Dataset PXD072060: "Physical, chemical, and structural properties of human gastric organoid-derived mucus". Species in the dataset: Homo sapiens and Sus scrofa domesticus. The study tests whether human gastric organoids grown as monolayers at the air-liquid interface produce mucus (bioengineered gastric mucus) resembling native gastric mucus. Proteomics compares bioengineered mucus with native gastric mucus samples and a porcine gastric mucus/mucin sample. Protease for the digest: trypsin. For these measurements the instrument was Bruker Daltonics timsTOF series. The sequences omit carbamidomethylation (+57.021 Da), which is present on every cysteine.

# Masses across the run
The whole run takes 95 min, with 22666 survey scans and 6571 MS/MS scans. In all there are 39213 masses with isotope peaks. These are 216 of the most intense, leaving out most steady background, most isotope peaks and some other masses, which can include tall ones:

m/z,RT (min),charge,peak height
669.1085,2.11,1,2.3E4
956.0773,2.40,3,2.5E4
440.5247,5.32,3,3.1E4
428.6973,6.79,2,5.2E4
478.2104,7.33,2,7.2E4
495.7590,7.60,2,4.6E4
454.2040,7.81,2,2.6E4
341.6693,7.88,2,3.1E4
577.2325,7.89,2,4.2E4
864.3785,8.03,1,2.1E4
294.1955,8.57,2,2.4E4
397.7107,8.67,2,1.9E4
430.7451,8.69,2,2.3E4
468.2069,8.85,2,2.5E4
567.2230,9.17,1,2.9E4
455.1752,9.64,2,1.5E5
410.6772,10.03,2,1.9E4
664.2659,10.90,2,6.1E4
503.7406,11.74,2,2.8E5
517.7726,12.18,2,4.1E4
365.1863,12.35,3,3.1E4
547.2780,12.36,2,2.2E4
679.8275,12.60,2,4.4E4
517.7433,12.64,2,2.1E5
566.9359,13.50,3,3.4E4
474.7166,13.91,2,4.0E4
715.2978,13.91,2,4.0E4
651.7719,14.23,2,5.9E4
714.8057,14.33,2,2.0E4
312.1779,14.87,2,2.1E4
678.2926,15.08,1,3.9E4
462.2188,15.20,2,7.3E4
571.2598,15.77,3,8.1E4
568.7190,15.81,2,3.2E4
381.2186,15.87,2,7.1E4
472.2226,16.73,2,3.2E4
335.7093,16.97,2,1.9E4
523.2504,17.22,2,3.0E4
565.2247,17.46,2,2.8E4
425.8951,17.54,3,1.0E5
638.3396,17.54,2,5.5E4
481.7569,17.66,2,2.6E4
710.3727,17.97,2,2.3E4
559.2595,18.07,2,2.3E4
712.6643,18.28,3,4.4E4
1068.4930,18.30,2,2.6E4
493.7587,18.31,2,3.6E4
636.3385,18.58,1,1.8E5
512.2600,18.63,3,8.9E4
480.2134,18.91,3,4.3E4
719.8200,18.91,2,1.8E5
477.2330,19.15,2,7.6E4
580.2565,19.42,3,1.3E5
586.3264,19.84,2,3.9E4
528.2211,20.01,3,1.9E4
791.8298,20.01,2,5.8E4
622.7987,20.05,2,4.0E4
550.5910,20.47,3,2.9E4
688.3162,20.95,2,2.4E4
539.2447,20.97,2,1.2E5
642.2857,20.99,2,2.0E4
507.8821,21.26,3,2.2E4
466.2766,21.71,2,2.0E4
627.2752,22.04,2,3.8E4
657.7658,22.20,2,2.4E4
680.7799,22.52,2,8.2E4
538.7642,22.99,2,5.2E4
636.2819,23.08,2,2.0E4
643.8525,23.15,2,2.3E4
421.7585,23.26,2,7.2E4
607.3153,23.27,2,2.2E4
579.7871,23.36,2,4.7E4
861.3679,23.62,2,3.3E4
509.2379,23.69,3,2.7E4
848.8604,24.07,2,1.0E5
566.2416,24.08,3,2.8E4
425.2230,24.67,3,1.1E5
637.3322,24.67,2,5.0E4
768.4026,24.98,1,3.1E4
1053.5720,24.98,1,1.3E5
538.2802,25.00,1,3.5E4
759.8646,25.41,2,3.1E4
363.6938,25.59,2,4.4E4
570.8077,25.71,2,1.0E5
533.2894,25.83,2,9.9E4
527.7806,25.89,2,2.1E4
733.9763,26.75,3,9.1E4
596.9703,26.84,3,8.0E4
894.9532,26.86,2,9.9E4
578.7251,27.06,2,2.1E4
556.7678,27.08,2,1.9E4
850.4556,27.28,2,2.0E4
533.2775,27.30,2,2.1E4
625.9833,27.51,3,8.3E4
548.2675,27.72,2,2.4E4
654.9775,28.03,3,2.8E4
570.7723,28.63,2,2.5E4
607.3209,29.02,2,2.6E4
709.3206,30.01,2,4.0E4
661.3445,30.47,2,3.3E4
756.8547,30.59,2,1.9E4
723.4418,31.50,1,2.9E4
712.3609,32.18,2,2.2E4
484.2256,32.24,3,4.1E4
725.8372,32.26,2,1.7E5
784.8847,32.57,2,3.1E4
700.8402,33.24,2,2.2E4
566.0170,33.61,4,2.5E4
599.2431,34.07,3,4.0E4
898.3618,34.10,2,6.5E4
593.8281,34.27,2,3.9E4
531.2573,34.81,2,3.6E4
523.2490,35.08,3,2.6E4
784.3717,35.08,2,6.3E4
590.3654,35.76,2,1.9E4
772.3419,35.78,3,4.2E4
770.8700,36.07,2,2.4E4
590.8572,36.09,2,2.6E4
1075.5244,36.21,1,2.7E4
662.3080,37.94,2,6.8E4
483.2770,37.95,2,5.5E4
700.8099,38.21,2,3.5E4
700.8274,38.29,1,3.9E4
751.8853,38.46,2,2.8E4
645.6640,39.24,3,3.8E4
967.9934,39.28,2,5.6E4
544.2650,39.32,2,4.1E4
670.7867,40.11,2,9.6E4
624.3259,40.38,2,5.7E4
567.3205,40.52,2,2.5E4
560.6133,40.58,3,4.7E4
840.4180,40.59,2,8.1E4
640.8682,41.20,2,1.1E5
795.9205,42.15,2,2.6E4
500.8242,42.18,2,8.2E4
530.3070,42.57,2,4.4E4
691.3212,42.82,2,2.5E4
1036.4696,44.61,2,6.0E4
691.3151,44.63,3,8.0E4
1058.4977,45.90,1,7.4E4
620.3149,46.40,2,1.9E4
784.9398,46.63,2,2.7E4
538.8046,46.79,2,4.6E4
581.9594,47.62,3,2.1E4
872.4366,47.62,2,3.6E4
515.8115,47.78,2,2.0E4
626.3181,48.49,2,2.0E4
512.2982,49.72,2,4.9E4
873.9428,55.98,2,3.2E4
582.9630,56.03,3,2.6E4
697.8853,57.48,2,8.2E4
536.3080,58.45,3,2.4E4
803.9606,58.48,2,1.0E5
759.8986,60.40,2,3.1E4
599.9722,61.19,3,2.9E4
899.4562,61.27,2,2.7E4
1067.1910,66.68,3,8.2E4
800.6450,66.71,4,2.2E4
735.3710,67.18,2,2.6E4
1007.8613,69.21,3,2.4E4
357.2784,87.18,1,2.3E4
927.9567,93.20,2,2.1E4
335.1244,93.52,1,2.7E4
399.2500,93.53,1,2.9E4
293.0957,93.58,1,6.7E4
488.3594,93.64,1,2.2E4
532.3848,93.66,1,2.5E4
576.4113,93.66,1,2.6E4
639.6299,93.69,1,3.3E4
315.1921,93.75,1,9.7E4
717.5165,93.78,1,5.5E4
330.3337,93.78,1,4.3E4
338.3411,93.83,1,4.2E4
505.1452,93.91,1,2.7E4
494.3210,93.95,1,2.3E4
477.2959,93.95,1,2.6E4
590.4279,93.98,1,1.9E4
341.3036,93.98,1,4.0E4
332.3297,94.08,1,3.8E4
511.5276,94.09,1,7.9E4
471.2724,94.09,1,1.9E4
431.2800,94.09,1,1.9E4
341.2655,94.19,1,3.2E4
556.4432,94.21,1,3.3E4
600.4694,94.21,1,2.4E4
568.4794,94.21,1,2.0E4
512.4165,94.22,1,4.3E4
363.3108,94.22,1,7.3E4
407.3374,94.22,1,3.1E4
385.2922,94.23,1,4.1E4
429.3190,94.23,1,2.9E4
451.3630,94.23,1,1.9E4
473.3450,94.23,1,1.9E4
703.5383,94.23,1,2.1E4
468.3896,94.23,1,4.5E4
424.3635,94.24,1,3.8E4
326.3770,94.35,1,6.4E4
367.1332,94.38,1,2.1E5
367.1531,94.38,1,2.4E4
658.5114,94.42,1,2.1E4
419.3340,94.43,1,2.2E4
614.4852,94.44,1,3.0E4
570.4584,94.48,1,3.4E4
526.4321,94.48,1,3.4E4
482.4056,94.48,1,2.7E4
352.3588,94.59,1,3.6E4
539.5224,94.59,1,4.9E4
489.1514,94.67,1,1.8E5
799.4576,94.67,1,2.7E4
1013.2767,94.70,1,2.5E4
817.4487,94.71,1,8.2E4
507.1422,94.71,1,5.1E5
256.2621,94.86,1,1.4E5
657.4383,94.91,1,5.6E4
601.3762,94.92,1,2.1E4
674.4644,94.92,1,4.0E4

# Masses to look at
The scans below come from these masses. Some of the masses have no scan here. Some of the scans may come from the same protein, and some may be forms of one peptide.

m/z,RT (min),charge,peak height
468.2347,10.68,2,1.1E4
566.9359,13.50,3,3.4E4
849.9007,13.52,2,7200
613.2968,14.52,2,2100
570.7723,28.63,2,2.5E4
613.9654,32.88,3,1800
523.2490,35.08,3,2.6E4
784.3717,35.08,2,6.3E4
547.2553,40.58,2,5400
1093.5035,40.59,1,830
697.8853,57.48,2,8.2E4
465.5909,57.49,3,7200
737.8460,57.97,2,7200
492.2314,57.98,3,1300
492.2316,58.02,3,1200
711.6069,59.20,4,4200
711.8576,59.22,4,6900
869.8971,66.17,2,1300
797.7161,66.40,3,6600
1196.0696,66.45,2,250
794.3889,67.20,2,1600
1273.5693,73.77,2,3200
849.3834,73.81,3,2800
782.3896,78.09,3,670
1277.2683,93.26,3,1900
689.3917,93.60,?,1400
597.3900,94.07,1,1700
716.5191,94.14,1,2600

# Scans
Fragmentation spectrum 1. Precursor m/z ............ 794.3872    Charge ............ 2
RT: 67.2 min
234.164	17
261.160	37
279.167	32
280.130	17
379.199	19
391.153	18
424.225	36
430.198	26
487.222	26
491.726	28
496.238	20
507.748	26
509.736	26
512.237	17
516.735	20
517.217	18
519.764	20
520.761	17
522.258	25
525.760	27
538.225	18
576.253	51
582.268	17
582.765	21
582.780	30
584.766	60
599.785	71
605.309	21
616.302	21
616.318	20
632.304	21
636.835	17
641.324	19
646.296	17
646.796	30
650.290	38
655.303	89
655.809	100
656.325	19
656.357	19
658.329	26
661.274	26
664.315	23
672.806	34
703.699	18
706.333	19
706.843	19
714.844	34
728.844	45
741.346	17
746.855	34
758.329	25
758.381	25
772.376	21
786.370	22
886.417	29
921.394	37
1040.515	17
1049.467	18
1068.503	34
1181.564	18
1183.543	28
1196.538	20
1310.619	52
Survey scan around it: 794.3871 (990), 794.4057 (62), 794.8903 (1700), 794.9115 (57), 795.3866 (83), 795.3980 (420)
Top hit: IFYPHNFFDQFL
Conf.: 0.99
From: Gastric triacylglycerol lipase (LIPF, P07098)
Peaks accounted for: b2 (261.160), y2 (279.167), b3 (424.225), y4 (522.258), b9-H2O++ (582.268), b9-NH3++ (582.765), y9++ (582.780), b10-H2O++ (646.296), b10-NH3++ (646.796), b10++ (655.303), y10-NH3++ (655.809), b5 (658.329), y10++ (664.315), b11++ (728.844), internal PHNFFD (758.329), b6 (772.376), y8-H2O (1049.467), b9 (1181.564)

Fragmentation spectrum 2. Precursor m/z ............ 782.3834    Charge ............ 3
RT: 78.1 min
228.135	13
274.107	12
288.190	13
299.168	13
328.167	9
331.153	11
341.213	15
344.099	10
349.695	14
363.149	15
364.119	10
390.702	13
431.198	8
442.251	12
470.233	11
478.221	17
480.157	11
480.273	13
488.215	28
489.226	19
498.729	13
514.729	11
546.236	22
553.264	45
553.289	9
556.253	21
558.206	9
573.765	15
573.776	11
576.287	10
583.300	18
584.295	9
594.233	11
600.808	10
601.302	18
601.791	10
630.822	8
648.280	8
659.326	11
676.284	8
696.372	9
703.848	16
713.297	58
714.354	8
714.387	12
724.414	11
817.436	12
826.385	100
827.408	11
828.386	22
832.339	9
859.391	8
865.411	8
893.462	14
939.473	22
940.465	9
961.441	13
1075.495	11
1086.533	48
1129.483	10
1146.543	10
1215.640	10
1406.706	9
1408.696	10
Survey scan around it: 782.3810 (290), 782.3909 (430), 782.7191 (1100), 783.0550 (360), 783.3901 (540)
Top hit: EMLNLLCSNALFIICGFDSK
Conf.: 0.99
From: Gastric triacylglycerol lipase (LIPF, P07098)
Peaks accounted for: internal LN (228.135), y8++ (470.233), y4-H2O (478.221), internal CGFD (480.157), b4 (488.215), y5 (553.264), b5-H2O (583.300), b5 (601.302), b6-H2O (696.372), y6 (713.297), b6 (714.387), y7 (826.385), y8 (939.473), b8 (961.441), b9 (1075.495), y9 (1086.533), b10-NH3 (1129.483), b10 (1146.543), b12 (1406.706)

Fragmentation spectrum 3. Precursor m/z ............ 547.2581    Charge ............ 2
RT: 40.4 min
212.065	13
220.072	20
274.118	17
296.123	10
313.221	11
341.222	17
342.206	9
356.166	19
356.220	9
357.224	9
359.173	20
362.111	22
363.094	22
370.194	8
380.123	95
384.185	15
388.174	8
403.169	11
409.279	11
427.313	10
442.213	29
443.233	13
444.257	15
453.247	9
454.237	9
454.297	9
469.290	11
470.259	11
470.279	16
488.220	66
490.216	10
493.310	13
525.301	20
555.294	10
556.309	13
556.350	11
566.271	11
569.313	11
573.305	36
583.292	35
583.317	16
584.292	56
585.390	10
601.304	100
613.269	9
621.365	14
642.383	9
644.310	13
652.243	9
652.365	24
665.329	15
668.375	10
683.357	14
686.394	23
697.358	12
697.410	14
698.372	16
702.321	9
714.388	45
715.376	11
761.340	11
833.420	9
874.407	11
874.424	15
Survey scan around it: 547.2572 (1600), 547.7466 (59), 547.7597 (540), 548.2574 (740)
Against scan 2, this peptide measures about 1251.63 Da lighter. Recurring here: scan 2's b4, b5 and b6.
Top hit: EMLNLLCSN
Conf.: 0.98
From: Gastric triacylglycerol lipase (LIPF, P07098)
Peaks accounted for: internal LNL (341.222), b3-H2O (356.166), internal MLN (359.173), y3-H2O (362.111), y3-NH3 (363.094), y3 (380.123), b4 (488.220), a5 (573.305), b5-H2O (583.292), b5 (601.304), a6 (686.394), b6-NH3 (697.358), y6-H2O (702.321), b6 (714.388), y7 (833.420), b7 (874.424)

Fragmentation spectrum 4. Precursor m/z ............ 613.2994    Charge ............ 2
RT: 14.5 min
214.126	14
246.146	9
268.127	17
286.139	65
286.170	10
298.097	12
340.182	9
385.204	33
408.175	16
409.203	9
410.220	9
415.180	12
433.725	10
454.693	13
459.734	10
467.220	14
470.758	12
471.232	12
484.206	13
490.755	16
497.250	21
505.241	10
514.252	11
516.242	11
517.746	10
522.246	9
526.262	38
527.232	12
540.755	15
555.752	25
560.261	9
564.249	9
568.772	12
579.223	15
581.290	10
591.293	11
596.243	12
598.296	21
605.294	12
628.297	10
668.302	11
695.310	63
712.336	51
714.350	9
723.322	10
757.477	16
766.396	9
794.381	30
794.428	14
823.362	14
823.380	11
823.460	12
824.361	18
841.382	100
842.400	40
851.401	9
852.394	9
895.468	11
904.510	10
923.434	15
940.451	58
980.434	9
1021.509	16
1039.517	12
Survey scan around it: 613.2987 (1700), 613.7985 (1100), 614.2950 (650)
Top hit: GEVVENTHNVGA
Conf.: 0.99
From: Gastrokine-2 (GKN2, Q86XP6)
Peaks accounted for: y3 (246.146), b3-H2O (268.127), b3 (286.139), b4 (385.204), y5 (497.250), b5 (514.252), b11-NH3++ (560.261), b11++ (568.772), y6 (598.296), b6 (628.297), y7-NH3 (695.310), y7 (712.336), y8-H2O (823.362), y8-NH3 (824.361), y8 (841.382), y9-NH3 (923.434), y9 (940.451), b9 (980.434), y10-H2O (1021.509), y10 (1039.517)

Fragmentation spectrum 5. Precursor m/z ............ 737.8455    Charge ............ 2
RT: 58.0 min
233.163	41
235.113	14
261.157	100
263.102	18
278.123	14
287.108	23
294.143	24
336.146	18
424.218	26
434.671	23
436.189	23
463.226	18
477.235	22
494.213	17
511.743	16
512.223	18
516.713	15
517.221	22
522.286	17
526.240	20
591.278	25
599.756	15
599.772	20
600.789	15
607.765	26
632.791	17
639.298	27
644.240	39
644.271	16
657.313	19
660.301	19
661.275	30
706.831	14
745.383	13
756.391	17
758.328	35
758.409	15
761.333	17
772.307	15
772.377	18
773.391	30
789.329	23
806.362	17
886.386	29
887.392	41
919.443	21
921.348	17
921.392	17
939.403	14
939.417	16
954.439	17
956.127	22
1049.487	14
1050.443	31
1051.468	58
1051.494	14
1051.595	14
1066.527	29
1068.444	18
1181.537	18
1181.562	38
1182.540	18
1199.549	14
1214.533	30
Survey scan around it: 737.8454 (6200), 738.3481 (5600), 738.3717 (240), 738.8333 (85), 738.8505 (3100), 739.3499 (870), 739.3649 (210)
Against scan 1, this peptide measures about 113.08 Da lighter. The peaks in common include that scan's b2, b3 and b6. Shifted by that mass, divided by the ion's charge: that scan's y9++ to 526.240 (y8++ here), y10++ to 607.765 (y9++ here).
Top hit: IFYPHNFFDQF
Conf.: 0.98
From: Gastric triacylglycerol lipase (LIPF, P07098)
Peaks accounted for: a2 (233.163), b2 (261.157), y2 (294.143), b3 (424.218), internal YPHN (512.223), y8-H2O++ (517.221), y8++ (526.240), b9++ (591.278), y9++ (607.765), internal PHNFFD (758.328), b6 (772.377), b7 (919.443), b8-NH3 (1049.487), y8 (1051.468), b8 (1066.527), b9 (1181.537), b9 isotope (1182.540), y9 (1214.533)

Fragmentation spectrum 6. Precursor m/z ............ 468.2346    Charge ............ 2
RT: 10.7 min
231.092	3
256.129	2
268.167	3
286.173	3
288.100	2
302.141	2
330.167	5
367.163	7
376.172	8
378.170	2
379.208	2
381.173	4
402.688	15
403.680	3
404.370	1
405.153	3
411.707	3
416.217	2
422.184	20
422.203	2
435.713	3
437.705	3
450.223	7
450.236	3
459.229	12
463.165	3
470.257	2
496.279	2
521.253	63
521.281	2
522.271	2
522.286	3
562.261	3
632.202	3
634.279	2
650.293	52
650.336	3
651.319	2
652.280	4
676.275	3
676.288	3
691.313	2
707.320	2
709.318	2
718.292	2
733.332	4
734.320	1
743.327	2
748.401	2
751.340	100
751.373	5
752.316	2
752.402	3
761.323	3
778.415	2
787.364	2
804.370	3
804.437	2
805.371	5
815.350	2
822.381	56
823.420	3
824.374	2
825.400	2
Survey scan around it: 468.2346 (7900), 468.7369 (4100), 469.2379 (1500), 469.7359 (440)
Top hit: LATEVCSR
Conf.: 0.99
From: Gastric triacylglycerol lipase (LIPF, P07098)
Peaks accounted for: b3-H2O (268.167), b3 (286.173), internal TEV (330.167), y6-H2O++ (367.163), y6++ (376.172), y7-H2O++ (402.688), y3-NH3 (405.153), y3 (422.184), precursor-H2O++ (459.229), b5-H2O (496.279), y4 (521.253), y5 (650.293), y6-H2O (733.332), y6-NH3 (734.320), b7-H2O (743.327), y6 (751.340), y7-H2O (804.370), y7 (822.381)

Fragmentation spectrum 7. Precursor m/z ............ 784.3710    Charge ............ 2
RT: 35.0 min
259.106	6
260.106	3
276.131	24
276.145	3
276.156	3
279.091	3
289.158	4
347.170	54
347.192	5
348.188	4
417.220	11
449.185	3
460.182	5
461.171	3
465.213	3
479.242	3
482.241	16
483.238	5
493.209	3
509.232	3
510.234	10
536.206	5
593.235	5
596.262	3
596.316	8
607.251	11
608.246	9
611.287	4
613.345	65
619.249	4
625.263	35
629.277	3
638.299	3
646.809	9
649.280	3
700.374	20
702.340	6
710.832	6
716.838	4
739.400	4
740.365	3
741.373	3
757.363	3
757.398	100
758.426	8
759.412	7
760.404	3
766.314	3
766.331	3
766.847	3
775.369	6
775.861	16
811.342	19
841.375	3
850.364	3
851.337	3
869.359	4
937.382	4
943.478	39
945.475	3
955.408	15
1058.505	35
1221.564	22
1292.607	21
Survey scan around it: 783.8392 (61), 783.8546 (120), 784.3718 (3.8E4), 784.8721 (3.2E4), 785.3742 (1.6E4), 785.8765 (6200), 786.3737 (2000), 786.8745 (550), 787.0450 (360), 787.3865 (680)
Top hit: FQAYDWGSPVQNR
Conf.: 0.99
From: Gastric triacylglycerol lipase (LIPF, P07098)
Peaks accounted for: b2-NH3 (259.106), b2 (276.131), y2 (289.158), b3 (347.170), y3 (417.220), a4 (482.241), b4-NH3 (493.209), b4 (510.234), y5-NH3 (596.316), b5-H2O (607.251), b5-NH3 (608.246), y10++ (611.287), y5 (613.345), b5 (625.263), y11-NH3++ (638.299), y11++ (646.809), y6 (700.374), y12++ (710.832), y7-NH3 (740.365), y7 (757.398), precursor-H2O++ (775.369), precursor-NH3++ (775.861), b6 (811.342), b7-H2O (850.364), b7-NH3 (851.337), b8-H2O (937.382), y8 (943.478), b8 (955.408), y9 (1058.505), y10 (1221.564), y11 (1292.607)

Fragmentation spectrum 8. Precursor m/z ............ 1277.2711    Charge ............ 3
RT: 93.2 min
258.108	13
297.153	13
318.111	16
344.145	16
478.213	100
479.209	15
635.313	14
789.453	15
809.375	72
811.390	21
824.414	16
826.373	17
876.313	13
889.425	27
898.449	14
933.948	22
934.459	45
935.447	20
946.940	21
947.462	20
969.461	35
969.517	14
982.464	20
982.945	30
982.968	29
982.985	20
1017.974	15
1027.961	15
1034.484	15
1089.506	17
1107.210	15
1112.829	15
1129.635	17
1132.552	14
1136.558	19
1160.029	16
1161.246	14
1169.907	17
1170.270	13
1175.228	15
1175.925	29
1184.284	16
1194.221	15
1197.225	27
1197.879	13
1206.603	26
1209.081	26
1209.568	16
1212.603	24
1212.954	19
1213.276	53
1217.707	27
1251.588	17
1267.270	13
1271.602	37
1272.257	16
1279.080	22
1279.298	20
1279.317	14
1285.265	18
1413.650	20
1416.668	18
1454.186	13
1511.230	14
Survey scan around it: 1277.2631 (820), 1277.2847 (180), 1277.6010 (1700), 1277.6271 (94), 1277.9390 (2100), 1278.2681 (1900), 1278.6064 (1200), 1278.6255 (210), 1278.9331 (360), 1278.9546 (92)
Top hit: EIPFYNHLDFIWAMDAPQEVYNDIVSMISEDK
Conf.: 0.60
From: Gastric triacylglycerol lipase (LIPF, P07098), if the peptide is right
Peaks accounted for: internal AMD (318.111), y4 (478.213), y7 (809.375), b14++ (889.425), y16++ (933.948), b15++ (946.940), y17++ (969.461), b16++ (982.464), b16++ isotope (982.968), y18-H2O++ (1017.974), y10 (1136.558), b20++ (1209.081), precursor-NH3+++ (1271.602), y12 (1413.650), b25++ (1511.230)

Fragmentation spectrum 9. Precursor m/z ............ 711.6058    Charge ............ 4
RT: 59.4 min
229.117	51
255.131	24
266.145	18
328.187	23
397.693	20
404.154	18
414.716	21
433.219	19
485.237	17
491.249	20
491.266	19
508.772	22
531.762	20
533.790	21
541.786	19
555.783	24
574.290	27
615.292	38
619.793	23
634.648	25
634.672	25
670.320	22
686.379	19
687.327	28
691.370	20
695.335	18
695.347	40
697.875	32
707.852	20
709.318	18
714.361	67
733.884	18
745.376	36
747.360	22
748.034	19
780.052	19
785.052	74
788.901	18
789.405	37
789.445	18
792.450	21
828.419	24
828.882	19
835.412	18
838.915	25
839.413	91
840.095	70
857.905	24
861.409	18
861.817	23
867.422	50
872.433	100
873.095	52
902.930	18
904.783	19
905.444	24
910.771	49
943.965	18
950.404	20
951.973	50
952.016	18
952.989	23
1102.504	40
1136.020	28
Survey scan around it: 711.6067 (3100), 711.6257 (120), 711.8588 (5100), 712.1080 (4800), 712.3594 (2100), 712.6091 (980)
Top hit: LDVYLSHNPAGTSVQNMFHWTQAVK
Conf.: 0.99
From: Gastric triacylglycerol lipase (LIPF, P07098)
Peaks accounted for: b2 (229.117), b3 (328.187), b7++ (414.716), b4 (491.249), y8++ (508.772), b10++ (555.783), y9++ (574.290), y17+++ (634.648), b6 (691.370), y11++ (695.335), y20+++ (747.360), y21+++ (785.052), b7 (828.419), y14++ (838.915), y22+++ (839.413), y15++ (867.422), y23+++ (872.433), y16++ (902.930), b17-H2O++ (905.444), y24+++ (910.771)

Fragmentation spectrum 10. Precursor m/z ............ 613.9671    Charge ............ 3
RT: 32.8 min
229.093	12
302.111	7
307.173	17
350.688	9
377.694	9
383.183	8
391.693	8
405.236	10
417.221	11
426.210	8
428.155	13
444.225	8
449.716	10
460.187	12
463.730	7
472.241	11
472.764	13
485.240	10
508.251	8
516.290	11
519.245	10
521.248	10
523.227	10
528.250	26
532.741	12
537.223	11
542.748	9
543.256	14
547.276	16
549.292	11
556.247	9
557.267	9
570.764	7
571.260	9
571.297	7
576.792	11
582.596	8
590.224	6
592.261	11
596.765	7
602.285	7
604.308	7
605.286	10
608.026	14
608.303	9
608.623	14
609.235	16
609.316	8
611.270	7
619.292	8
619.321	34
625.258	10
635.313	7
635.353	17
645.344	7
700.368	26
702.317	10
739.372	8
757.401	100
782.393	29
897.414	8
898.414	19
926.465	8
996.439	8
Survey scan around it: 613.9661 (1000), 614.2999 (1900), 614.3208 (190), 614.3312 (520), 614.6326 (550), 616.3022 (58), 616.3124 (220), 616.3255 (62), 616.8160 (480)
Relative to scan 7, the neutral mass is about 272.15 Da heavier. Shared peaks include that scan's y3, y6 and y7. Moved by the same mass: scan 7's b3 to 619.321 (b6 here), b4 to 782.393 (b7 here), b5 to 897.414 (b8 here).
Top hit: SGKFQAYDWGSPVQNR
Conf.: 0.99
From: Gastric triacylglycerol lipase (LIPF, P07098)
Peaks accounted for: y5++ (307.173), y6++ (350.688), b7-NH3++ (383.183), b7++ (391.693), y3 (417.221), y8-NH3++ (463.730), y8++ (472.241), y4 (516.290), y9-NH3++ (521.248), b10++ (570.764), b6-NH3 (602.285), b6 (619.321), y6 (700.368), y12-NH3++ (702.317), y7-H2O (739.372), y7 (757.401), b7 (782.393), b8 (897.414), y8-NH3 (926.465)

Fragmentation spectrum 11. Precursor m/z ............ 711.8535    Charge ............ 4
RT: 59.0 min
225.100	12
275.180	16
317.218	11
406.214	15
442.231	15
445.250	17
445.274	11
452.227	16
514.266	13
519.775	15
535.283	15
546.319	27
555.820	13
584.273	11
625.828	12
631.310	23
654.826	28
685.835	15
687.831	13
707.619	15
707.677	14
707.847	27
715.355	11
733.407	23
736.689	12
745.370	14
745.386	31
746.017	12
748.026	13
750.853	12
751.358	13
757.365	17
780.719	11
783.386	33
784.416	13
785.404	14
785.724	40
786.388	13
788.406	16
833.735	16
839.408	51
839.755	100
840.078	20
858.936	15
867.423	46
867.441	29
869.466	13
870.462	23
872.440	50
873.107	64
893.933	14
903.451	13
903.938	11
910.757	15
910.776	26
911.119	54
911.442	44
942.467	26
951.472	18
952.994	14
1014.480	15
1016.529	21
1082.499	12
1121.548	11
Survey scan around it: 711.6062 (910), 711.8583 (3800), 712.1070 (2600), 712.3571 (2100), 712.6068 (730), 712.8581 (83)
Top hit: LDVYLSHNPAGTSVQNMFHWTQAVK via the M+1 peak
Conf.: 0.70
Other possibilities: LDVYLSHNPAGTSVQ(+0.98)NMFHWTQAVK (confidence 0.10); LDVYLSHN(+0.98)PAGTSVQNMFHWTQAVK (confidence 0.05)
From: Gastric triacylglycerol lipase (LIPF, P07098)
Peaks accounted for (first sequence): y3 (317.218), y4 (445.274), internal LSHN (452.227), y5 (546.319), y10++ (631.310), b15-NH3++ (783.386), y22+++ (839.408), y15++ (867.423), y7 (869.466), y7 isotope (870.462), y23+++ (872.440), y16-H2O++ (893.933), y24+++ (910.776), b8 (942.467), y17++ (951.472), y8 (1016.529)

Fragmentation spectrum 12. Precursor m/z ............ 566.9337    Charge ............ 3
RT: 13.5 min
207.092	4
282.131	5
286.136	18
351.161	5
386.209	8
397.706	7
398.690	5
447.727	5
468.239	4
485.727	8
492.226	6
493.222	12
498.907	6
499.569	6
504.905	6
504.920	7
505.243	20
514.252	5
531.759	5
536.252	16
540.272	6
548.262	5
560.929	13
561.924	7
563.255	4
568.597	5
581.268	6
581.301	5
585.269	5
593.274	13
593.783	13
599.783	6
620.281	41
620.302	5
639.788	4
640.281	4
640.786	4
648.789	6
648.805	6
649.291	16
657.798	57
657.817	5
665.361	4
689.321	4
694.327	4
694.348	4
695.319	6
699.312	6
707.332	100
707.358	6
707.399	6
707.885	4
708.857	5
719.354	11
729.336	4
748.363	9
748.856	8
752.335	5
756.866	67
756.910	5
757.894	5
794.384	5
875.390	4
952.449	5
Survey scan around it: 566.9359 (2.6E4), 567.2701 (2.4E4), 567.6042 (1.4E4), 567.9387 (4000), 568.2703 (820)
Compared with scan 4, the neutral mass is about 473.20 Da heavier. Shared peaks include that scan's b3 and b5. Moved by the same mass: scan 4's y3 to 719.354 (y8 here).
Top hit: GEVVENTHNVGAGGCAK
Conf.: 0.99
From: Gastrokine-2 (GKN2, Q86XP6)
Peaks accounted for: y6++ (282.131), b3 (286.136), y10++ (485.727), y5 (492.226), b5 (514.252), y11++ (536.252), precursor-H2O+++ (560.929), y6 (563.255), y12++ (593.274), y7 (620.281), y13-H2O++ (648.789), y13-NH3++ (649.291), y13++ (657.798), y14++ (707.332), y8 (719.354), b7 (729.336), y15-NH3++ (748.363), y15++ (756.866)

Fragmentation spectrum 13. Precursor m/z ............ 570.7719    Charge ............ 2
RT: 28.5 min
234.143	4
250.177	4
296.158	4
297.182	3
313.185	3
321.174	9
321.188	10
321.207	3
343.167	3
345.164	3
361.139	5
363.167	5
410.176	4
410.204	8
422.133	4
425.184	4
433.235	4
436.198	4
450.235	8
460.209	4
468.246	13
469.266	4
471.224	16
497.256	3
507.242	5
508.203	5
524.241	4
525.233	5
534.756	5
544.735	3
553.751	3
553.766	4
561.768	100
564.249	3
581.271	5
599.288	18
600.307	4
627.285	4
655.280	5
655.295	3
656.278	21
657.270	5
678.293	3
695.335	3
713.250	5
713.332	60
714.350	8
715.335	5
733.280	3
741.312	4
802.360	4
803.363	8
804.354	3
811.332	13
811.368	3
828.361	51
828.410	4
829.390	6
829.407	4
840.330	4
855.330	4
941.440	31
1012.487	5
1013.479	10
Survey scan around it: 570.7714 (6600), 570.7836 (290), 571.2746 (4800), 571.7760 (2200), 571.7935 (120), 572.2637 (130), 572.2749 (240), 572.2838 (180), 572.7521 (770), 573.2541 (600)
Top hit: QALDNMFSSK
Conf.: 0.99
From: Gastrokine-2 (GKN2, Q86XP6)
Peaks accounted for: y2 (234.143), b3-NH3 (296.158), b3 (313.185), y3 (321.174), b4-H2O (410.204), y4-H2O (450.235), y4 (468.246), y8++ (471.224), b5-H2O (524.241), b5-NH3 (525.233), precursor-H2O++ (561.768), y5-H2O (581.271), y5 (599.288), b6-H2O (655.280), b6-NH3 (656.278), y6 (713.332), b7-H2O (802.360), y7-NH3 (811.332), y7 (828.361), y8 (941.440), y9 (1012.487)

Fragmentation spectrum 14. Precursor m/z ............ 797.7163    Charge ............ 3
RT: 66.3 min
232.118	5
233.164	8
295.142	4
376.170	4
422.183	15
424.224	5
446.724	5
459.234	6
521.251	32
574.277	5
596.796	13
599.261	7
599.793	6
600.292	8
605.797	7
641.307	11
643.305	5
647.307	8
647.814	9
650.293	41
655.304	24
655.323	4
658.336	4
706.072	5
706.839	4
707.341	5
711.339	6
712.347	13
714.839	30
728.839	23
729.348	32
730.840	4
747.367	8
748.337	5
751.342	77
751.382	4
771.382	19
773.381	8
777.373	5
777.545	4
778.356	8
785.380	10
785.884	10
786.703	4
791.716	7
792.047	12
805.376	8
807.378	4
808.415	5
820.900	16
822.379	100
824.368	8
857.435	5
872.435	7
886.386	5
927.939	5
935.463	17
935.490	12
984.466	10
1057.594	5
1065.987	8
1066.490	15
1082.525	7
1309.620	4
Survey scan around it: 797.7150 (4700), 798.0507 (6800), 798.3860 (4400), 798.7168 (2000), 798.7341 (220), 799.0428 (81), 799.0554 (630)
Against scan 1, this peptide measures about 803.37 Da heavier. Shared peaks include that scan's b3, b5, b10++ and b11++. Moved by the same mass, divided by the ion's charge: that scan's y2 to 1082.525 (y9 here), y9++ to 984.466 (y16++ here), y10++ to 1065.987 (y17++ here).
Top hit: IFYPHNFFDQFLATEVCSR
Conf.: 0.99
From: Gastric triacylglycerol lipase (LIPF, P07098)
Peaks accounted for: a2 (233.164), y6++ (376.170), y3 (422.183), b3 (424.224), y8-H2O++ (459.234), y4 (521.251), y10-H2O++ (596.796), y10++ (605.797), y5 (650.293), b10++ (655.304), b5 (658.336), b11++ (728.839), b11++ isotope (729.348), y6 (751.342), b12++ (785.380), b12++ isotope (785.884), precursor-H2O+++ (791.716), precursor-H2O+++ isotope (792.047), b13++ (820.900), y7 (822.379), y8 (935.463), y16++ (984.466), y17++ (1065.987), y17++ isotope (1066.490), y9 (1082.525)

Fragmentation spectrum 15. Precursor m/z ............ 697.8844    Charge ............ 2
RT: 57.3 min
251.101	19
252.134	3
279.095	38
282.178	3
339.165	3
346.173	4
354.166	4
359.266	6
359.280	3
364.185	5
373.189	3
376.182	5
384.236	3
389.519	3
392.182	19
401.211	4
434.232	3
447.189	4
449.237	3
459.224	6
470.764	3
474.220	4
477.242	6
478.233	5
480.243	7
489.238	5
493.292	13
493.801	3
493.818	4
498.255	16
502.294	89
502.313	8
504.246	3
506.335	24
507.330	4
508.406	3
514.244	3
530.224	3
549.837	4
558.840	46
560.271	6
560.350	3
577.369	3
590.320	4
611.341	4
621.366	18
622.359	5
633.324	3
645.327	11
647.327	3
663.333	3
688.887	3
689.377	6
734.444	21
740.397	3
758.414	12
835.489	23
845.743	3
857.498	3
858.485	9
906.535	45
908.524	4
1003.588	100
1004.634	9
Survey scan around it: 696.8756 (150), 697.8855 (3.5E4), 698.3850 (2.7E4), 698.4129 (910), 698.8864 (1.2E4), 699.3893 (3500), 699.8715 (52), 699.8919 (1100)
Top hit: YDLPATIDFIVK
Conf.: 0.99
From: Gastric triacylglycerol lipase (LIPF, P07098)
Peaks accounted for: a2 (251.101), b2 (279.095), y3 (359.266), a3 (364.185), b3 (392.182), b4 (489.238), y9-H2O++ (493.292), internal PATID (498.255), y9++ (502.294), y4 (506.335), y10-H2O++ (549.837), y10++ (558.840), b5 (560.271), y5 (621.366), internal PATIDF (645.327), precursor-H2O++ (688.887), precursor-NH3++ (689.377), y6 (734.444), y7 (835.489), y8 (906.535), y9 (1003.588)

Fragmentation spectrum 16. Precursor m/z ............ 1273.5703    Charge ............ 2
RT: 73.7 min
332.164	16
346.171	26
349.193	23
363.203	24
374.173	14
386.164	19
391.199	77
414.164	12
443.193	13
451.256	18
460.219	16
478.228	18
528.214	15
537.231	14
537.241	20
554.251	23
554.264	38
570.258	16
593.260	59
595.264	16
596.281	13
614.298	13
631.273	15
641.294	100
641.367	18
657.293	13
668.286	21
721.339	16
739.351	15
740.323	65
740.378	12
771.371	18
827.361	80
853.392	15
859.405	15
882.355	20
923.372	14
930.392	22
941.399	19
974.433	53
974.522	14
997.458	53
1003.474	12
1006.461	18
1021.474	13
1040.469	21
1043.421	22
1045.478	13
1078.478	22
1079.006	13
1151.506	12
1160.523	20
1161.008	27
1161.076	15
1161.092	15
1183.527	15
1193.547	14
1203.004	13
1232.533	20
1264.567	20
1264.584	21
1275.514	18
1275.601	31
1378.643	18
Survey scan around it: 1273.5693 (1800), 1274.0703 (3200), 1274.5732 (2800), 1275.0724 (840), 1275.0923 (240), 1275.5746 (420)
Top hit: NLYYSPDSVEFWAFSFDEMAK
Conf.: 0.99
From: Gastric triacylglycerol lipase (LIPF, P07098)
Peaks accounted for: y3-NH3 (332.164), y3 (349.193), a3 (363.203), b3-NH3 (374.173), b3 (391.199), y4-H2O (460.219), y4 (478.228), b4-NH3 (537.231), b4 (554.264), y5 (593.260), b5 (641.294), y6 (740.323), y7 (827.361), b8-NH3 (923.372), y8 (974.433), b9-H2O (1021.474), y9 (1045.478), y18++ (1078.478), b10-NH3 (1151.506), precursor-H2O++ (1264.567)

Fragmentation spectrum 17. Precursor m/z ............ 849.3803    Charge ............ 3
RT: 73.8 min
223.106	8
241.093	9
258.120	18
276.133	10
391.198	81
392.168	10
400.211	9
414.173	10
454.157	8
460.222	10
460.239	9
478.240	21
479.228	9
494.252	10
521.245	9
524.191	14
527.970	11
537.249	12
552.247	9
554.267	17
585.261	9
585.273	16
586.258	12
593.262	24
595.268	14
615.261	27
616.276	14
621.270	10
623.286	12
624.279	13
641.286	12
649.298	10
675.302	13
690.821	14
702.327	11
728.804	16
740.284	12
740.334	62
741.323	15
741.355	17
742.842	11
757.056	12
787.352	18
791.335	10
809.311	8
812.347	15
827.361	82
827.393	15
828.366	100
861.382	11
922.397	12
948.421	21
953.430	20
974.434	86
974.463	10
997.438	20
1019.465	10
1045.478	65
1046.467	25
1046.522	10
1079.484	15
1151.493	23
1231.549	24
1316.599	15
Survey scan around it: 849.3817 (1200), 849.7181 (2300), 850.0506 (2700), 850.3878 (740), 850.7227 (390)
The same neutral mass as scan 16, in a different charge state and at about the same time. The peaks in common include that scan's b4, b5, y4, y5, y6, y7, y8 and y9.
Top hit: NLYYSPDSVEFWAFSFDEMAK
Conf.: 0.99
From: Gastric triacylglycerol lipase (LIPF, P07098)
Peaks accounted for: b3 (391.198), y4-H2O (460.222), y4 (478.240), b4 (554.267), y5 (593.262), y10++ (616.276), b5-H2O (623.286), b5 (641.286), internal PDSVEF (675.302), y6 (740.334), y7 (827.361), b8-H2O (922.397), y16++ (953.430), y8 (974.434), y9 (1045.478), b10-NH3 (1151.493), y10 (1231.549)

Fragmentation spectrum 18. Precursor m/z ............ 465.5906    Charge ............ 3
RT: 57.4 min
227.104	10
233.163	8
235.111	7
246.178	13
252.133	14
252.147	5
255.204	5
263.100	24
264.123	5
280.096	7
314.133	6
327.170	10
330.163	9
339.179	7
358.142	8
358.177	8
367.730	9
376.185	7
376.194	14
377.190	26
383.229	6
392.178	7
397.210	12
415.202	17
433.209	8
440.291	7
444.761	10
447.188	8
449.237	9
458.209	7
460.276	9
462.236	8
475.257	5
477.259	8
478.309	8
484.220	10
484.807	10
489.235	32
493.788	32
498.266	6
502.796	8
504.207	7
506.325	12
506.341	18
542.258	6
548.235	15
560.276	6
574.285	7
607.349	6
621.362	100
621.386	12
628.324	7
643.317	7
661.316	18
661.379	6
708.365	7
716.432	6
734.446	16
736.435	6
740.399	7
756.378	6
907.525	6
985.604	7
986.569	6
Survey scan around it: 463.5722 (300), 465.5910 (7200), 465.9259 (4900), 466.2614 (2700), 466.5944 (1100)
Same neutral mass as scan 15, at another charge and at about the same time. Shared peaks include scan 15's b3, b4, b5, y4, y5 and y6.
Top hit: YDLPATIDFIVK
Conf.: 0.99
From: Gastric triacylglycerol lipase (LIPF, P07098)
Peaks accounted for: y2 (246.178), y6++ (367.730), internal IDF (376.185), internal LPAT (383.229), b3 (392.178), internal DLPA (397.210), y8-H2O++ (444.761), internal DFIV (475.257), b4 (489.235), y9-NH3++ (493.788), y4 (506.341), b5-H2O (542.258), b5 (560.276), y11-H2O++ (607.349), y5 (621.362), b6-H2O (643.317), b6 (661.316), y6-H2O (716.432), y6 (734.446), b7-H2O (756.378), y9-NH3 (986.569)

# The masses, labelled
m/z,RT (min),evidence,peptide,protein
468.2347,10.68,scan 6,LATEVCSR,LIPF
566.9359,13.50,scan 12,GEVVENTHNVGAGGCAK,GKN2
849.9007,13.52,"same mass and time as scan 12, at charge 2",GEVVENTHNVGAGGCAK,GKN2
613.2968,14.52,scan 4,GEVVENTHNVGA,GKN2
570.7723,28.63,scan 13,QALDNMFSSK,GKN2
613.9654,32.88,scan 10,SGKFQAYDWGSPVQNR,LIPF
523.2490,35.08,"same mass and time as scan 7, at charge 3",FQAYDWGSPVQNR,LIPF
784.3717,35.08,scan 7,FQAYDWGSPVQNR,LIPF
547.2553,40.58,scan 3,EMLNLLCSN,LIPF
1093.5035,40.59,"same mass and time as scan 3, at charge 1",EMLNLLCSN,LIPF
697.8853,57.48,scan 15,YDLPATIDFIVK,LIPF
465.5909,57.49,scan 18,YDLPATIDFIVK,LIPF
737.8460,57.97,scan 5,IFYPHNFFDQF,LIPF
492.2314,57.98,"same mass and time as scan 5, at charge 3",IFYPHNFFDQF,LIPF
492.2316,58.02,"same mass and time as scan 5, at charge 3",IFYPHNFFDQF,LIPF
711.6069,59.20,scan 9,LDVYLSHNPAGTSVQNMFHWTQAVK,LIPF
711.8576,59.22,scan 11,LDVYLSHNPAGTSVQNMFHWTQAVK via the M+1 peak (modification uncertain),LIPF
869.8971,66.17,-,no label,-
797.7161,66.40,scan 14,IFYPHNFFDQFLATEVCSR,LIPF
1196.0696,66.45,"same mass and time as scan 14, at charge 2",IFYPHNFFDQFLATEVCSR,LIPF
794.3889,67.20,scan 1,IFYPHNFFDQFL,LIPF
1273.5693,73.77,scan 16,NLYYSPDSVEFWAFSFDEMAK,LIPF
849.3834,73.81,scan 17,NLYYSPDSVEFWAFSFDEMAK,LIPF
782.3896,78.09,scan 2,EMLNLLCSNALFIICGFDSK,LIPF
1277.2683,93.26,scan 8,EIPFYNHLDFIWAMDAPQEVYNDIVSMISEDK (uncertain),"LIPF, if the peptide is right"
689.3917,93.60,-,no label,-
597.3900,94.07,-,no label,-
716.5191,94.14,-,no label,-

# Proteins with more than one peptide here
- Scans 1, 2, 3, 5, 6, 7, 9, 10, 11, 14, 15, 16, 17 and 18: 11 peptides of Gastric triacylglycerol lipase (LIPF, P07098). These scans cover residues 127-159, 230-268 and 275-315 of its 398 residues. Scan 8 may belong here too.
- Scans 4, 12 and 13: 3 peptides of Gastrokine-2 (GKN2, Q86XP6). These scans cover residues 105-114 and 151-167 of its 184 residues.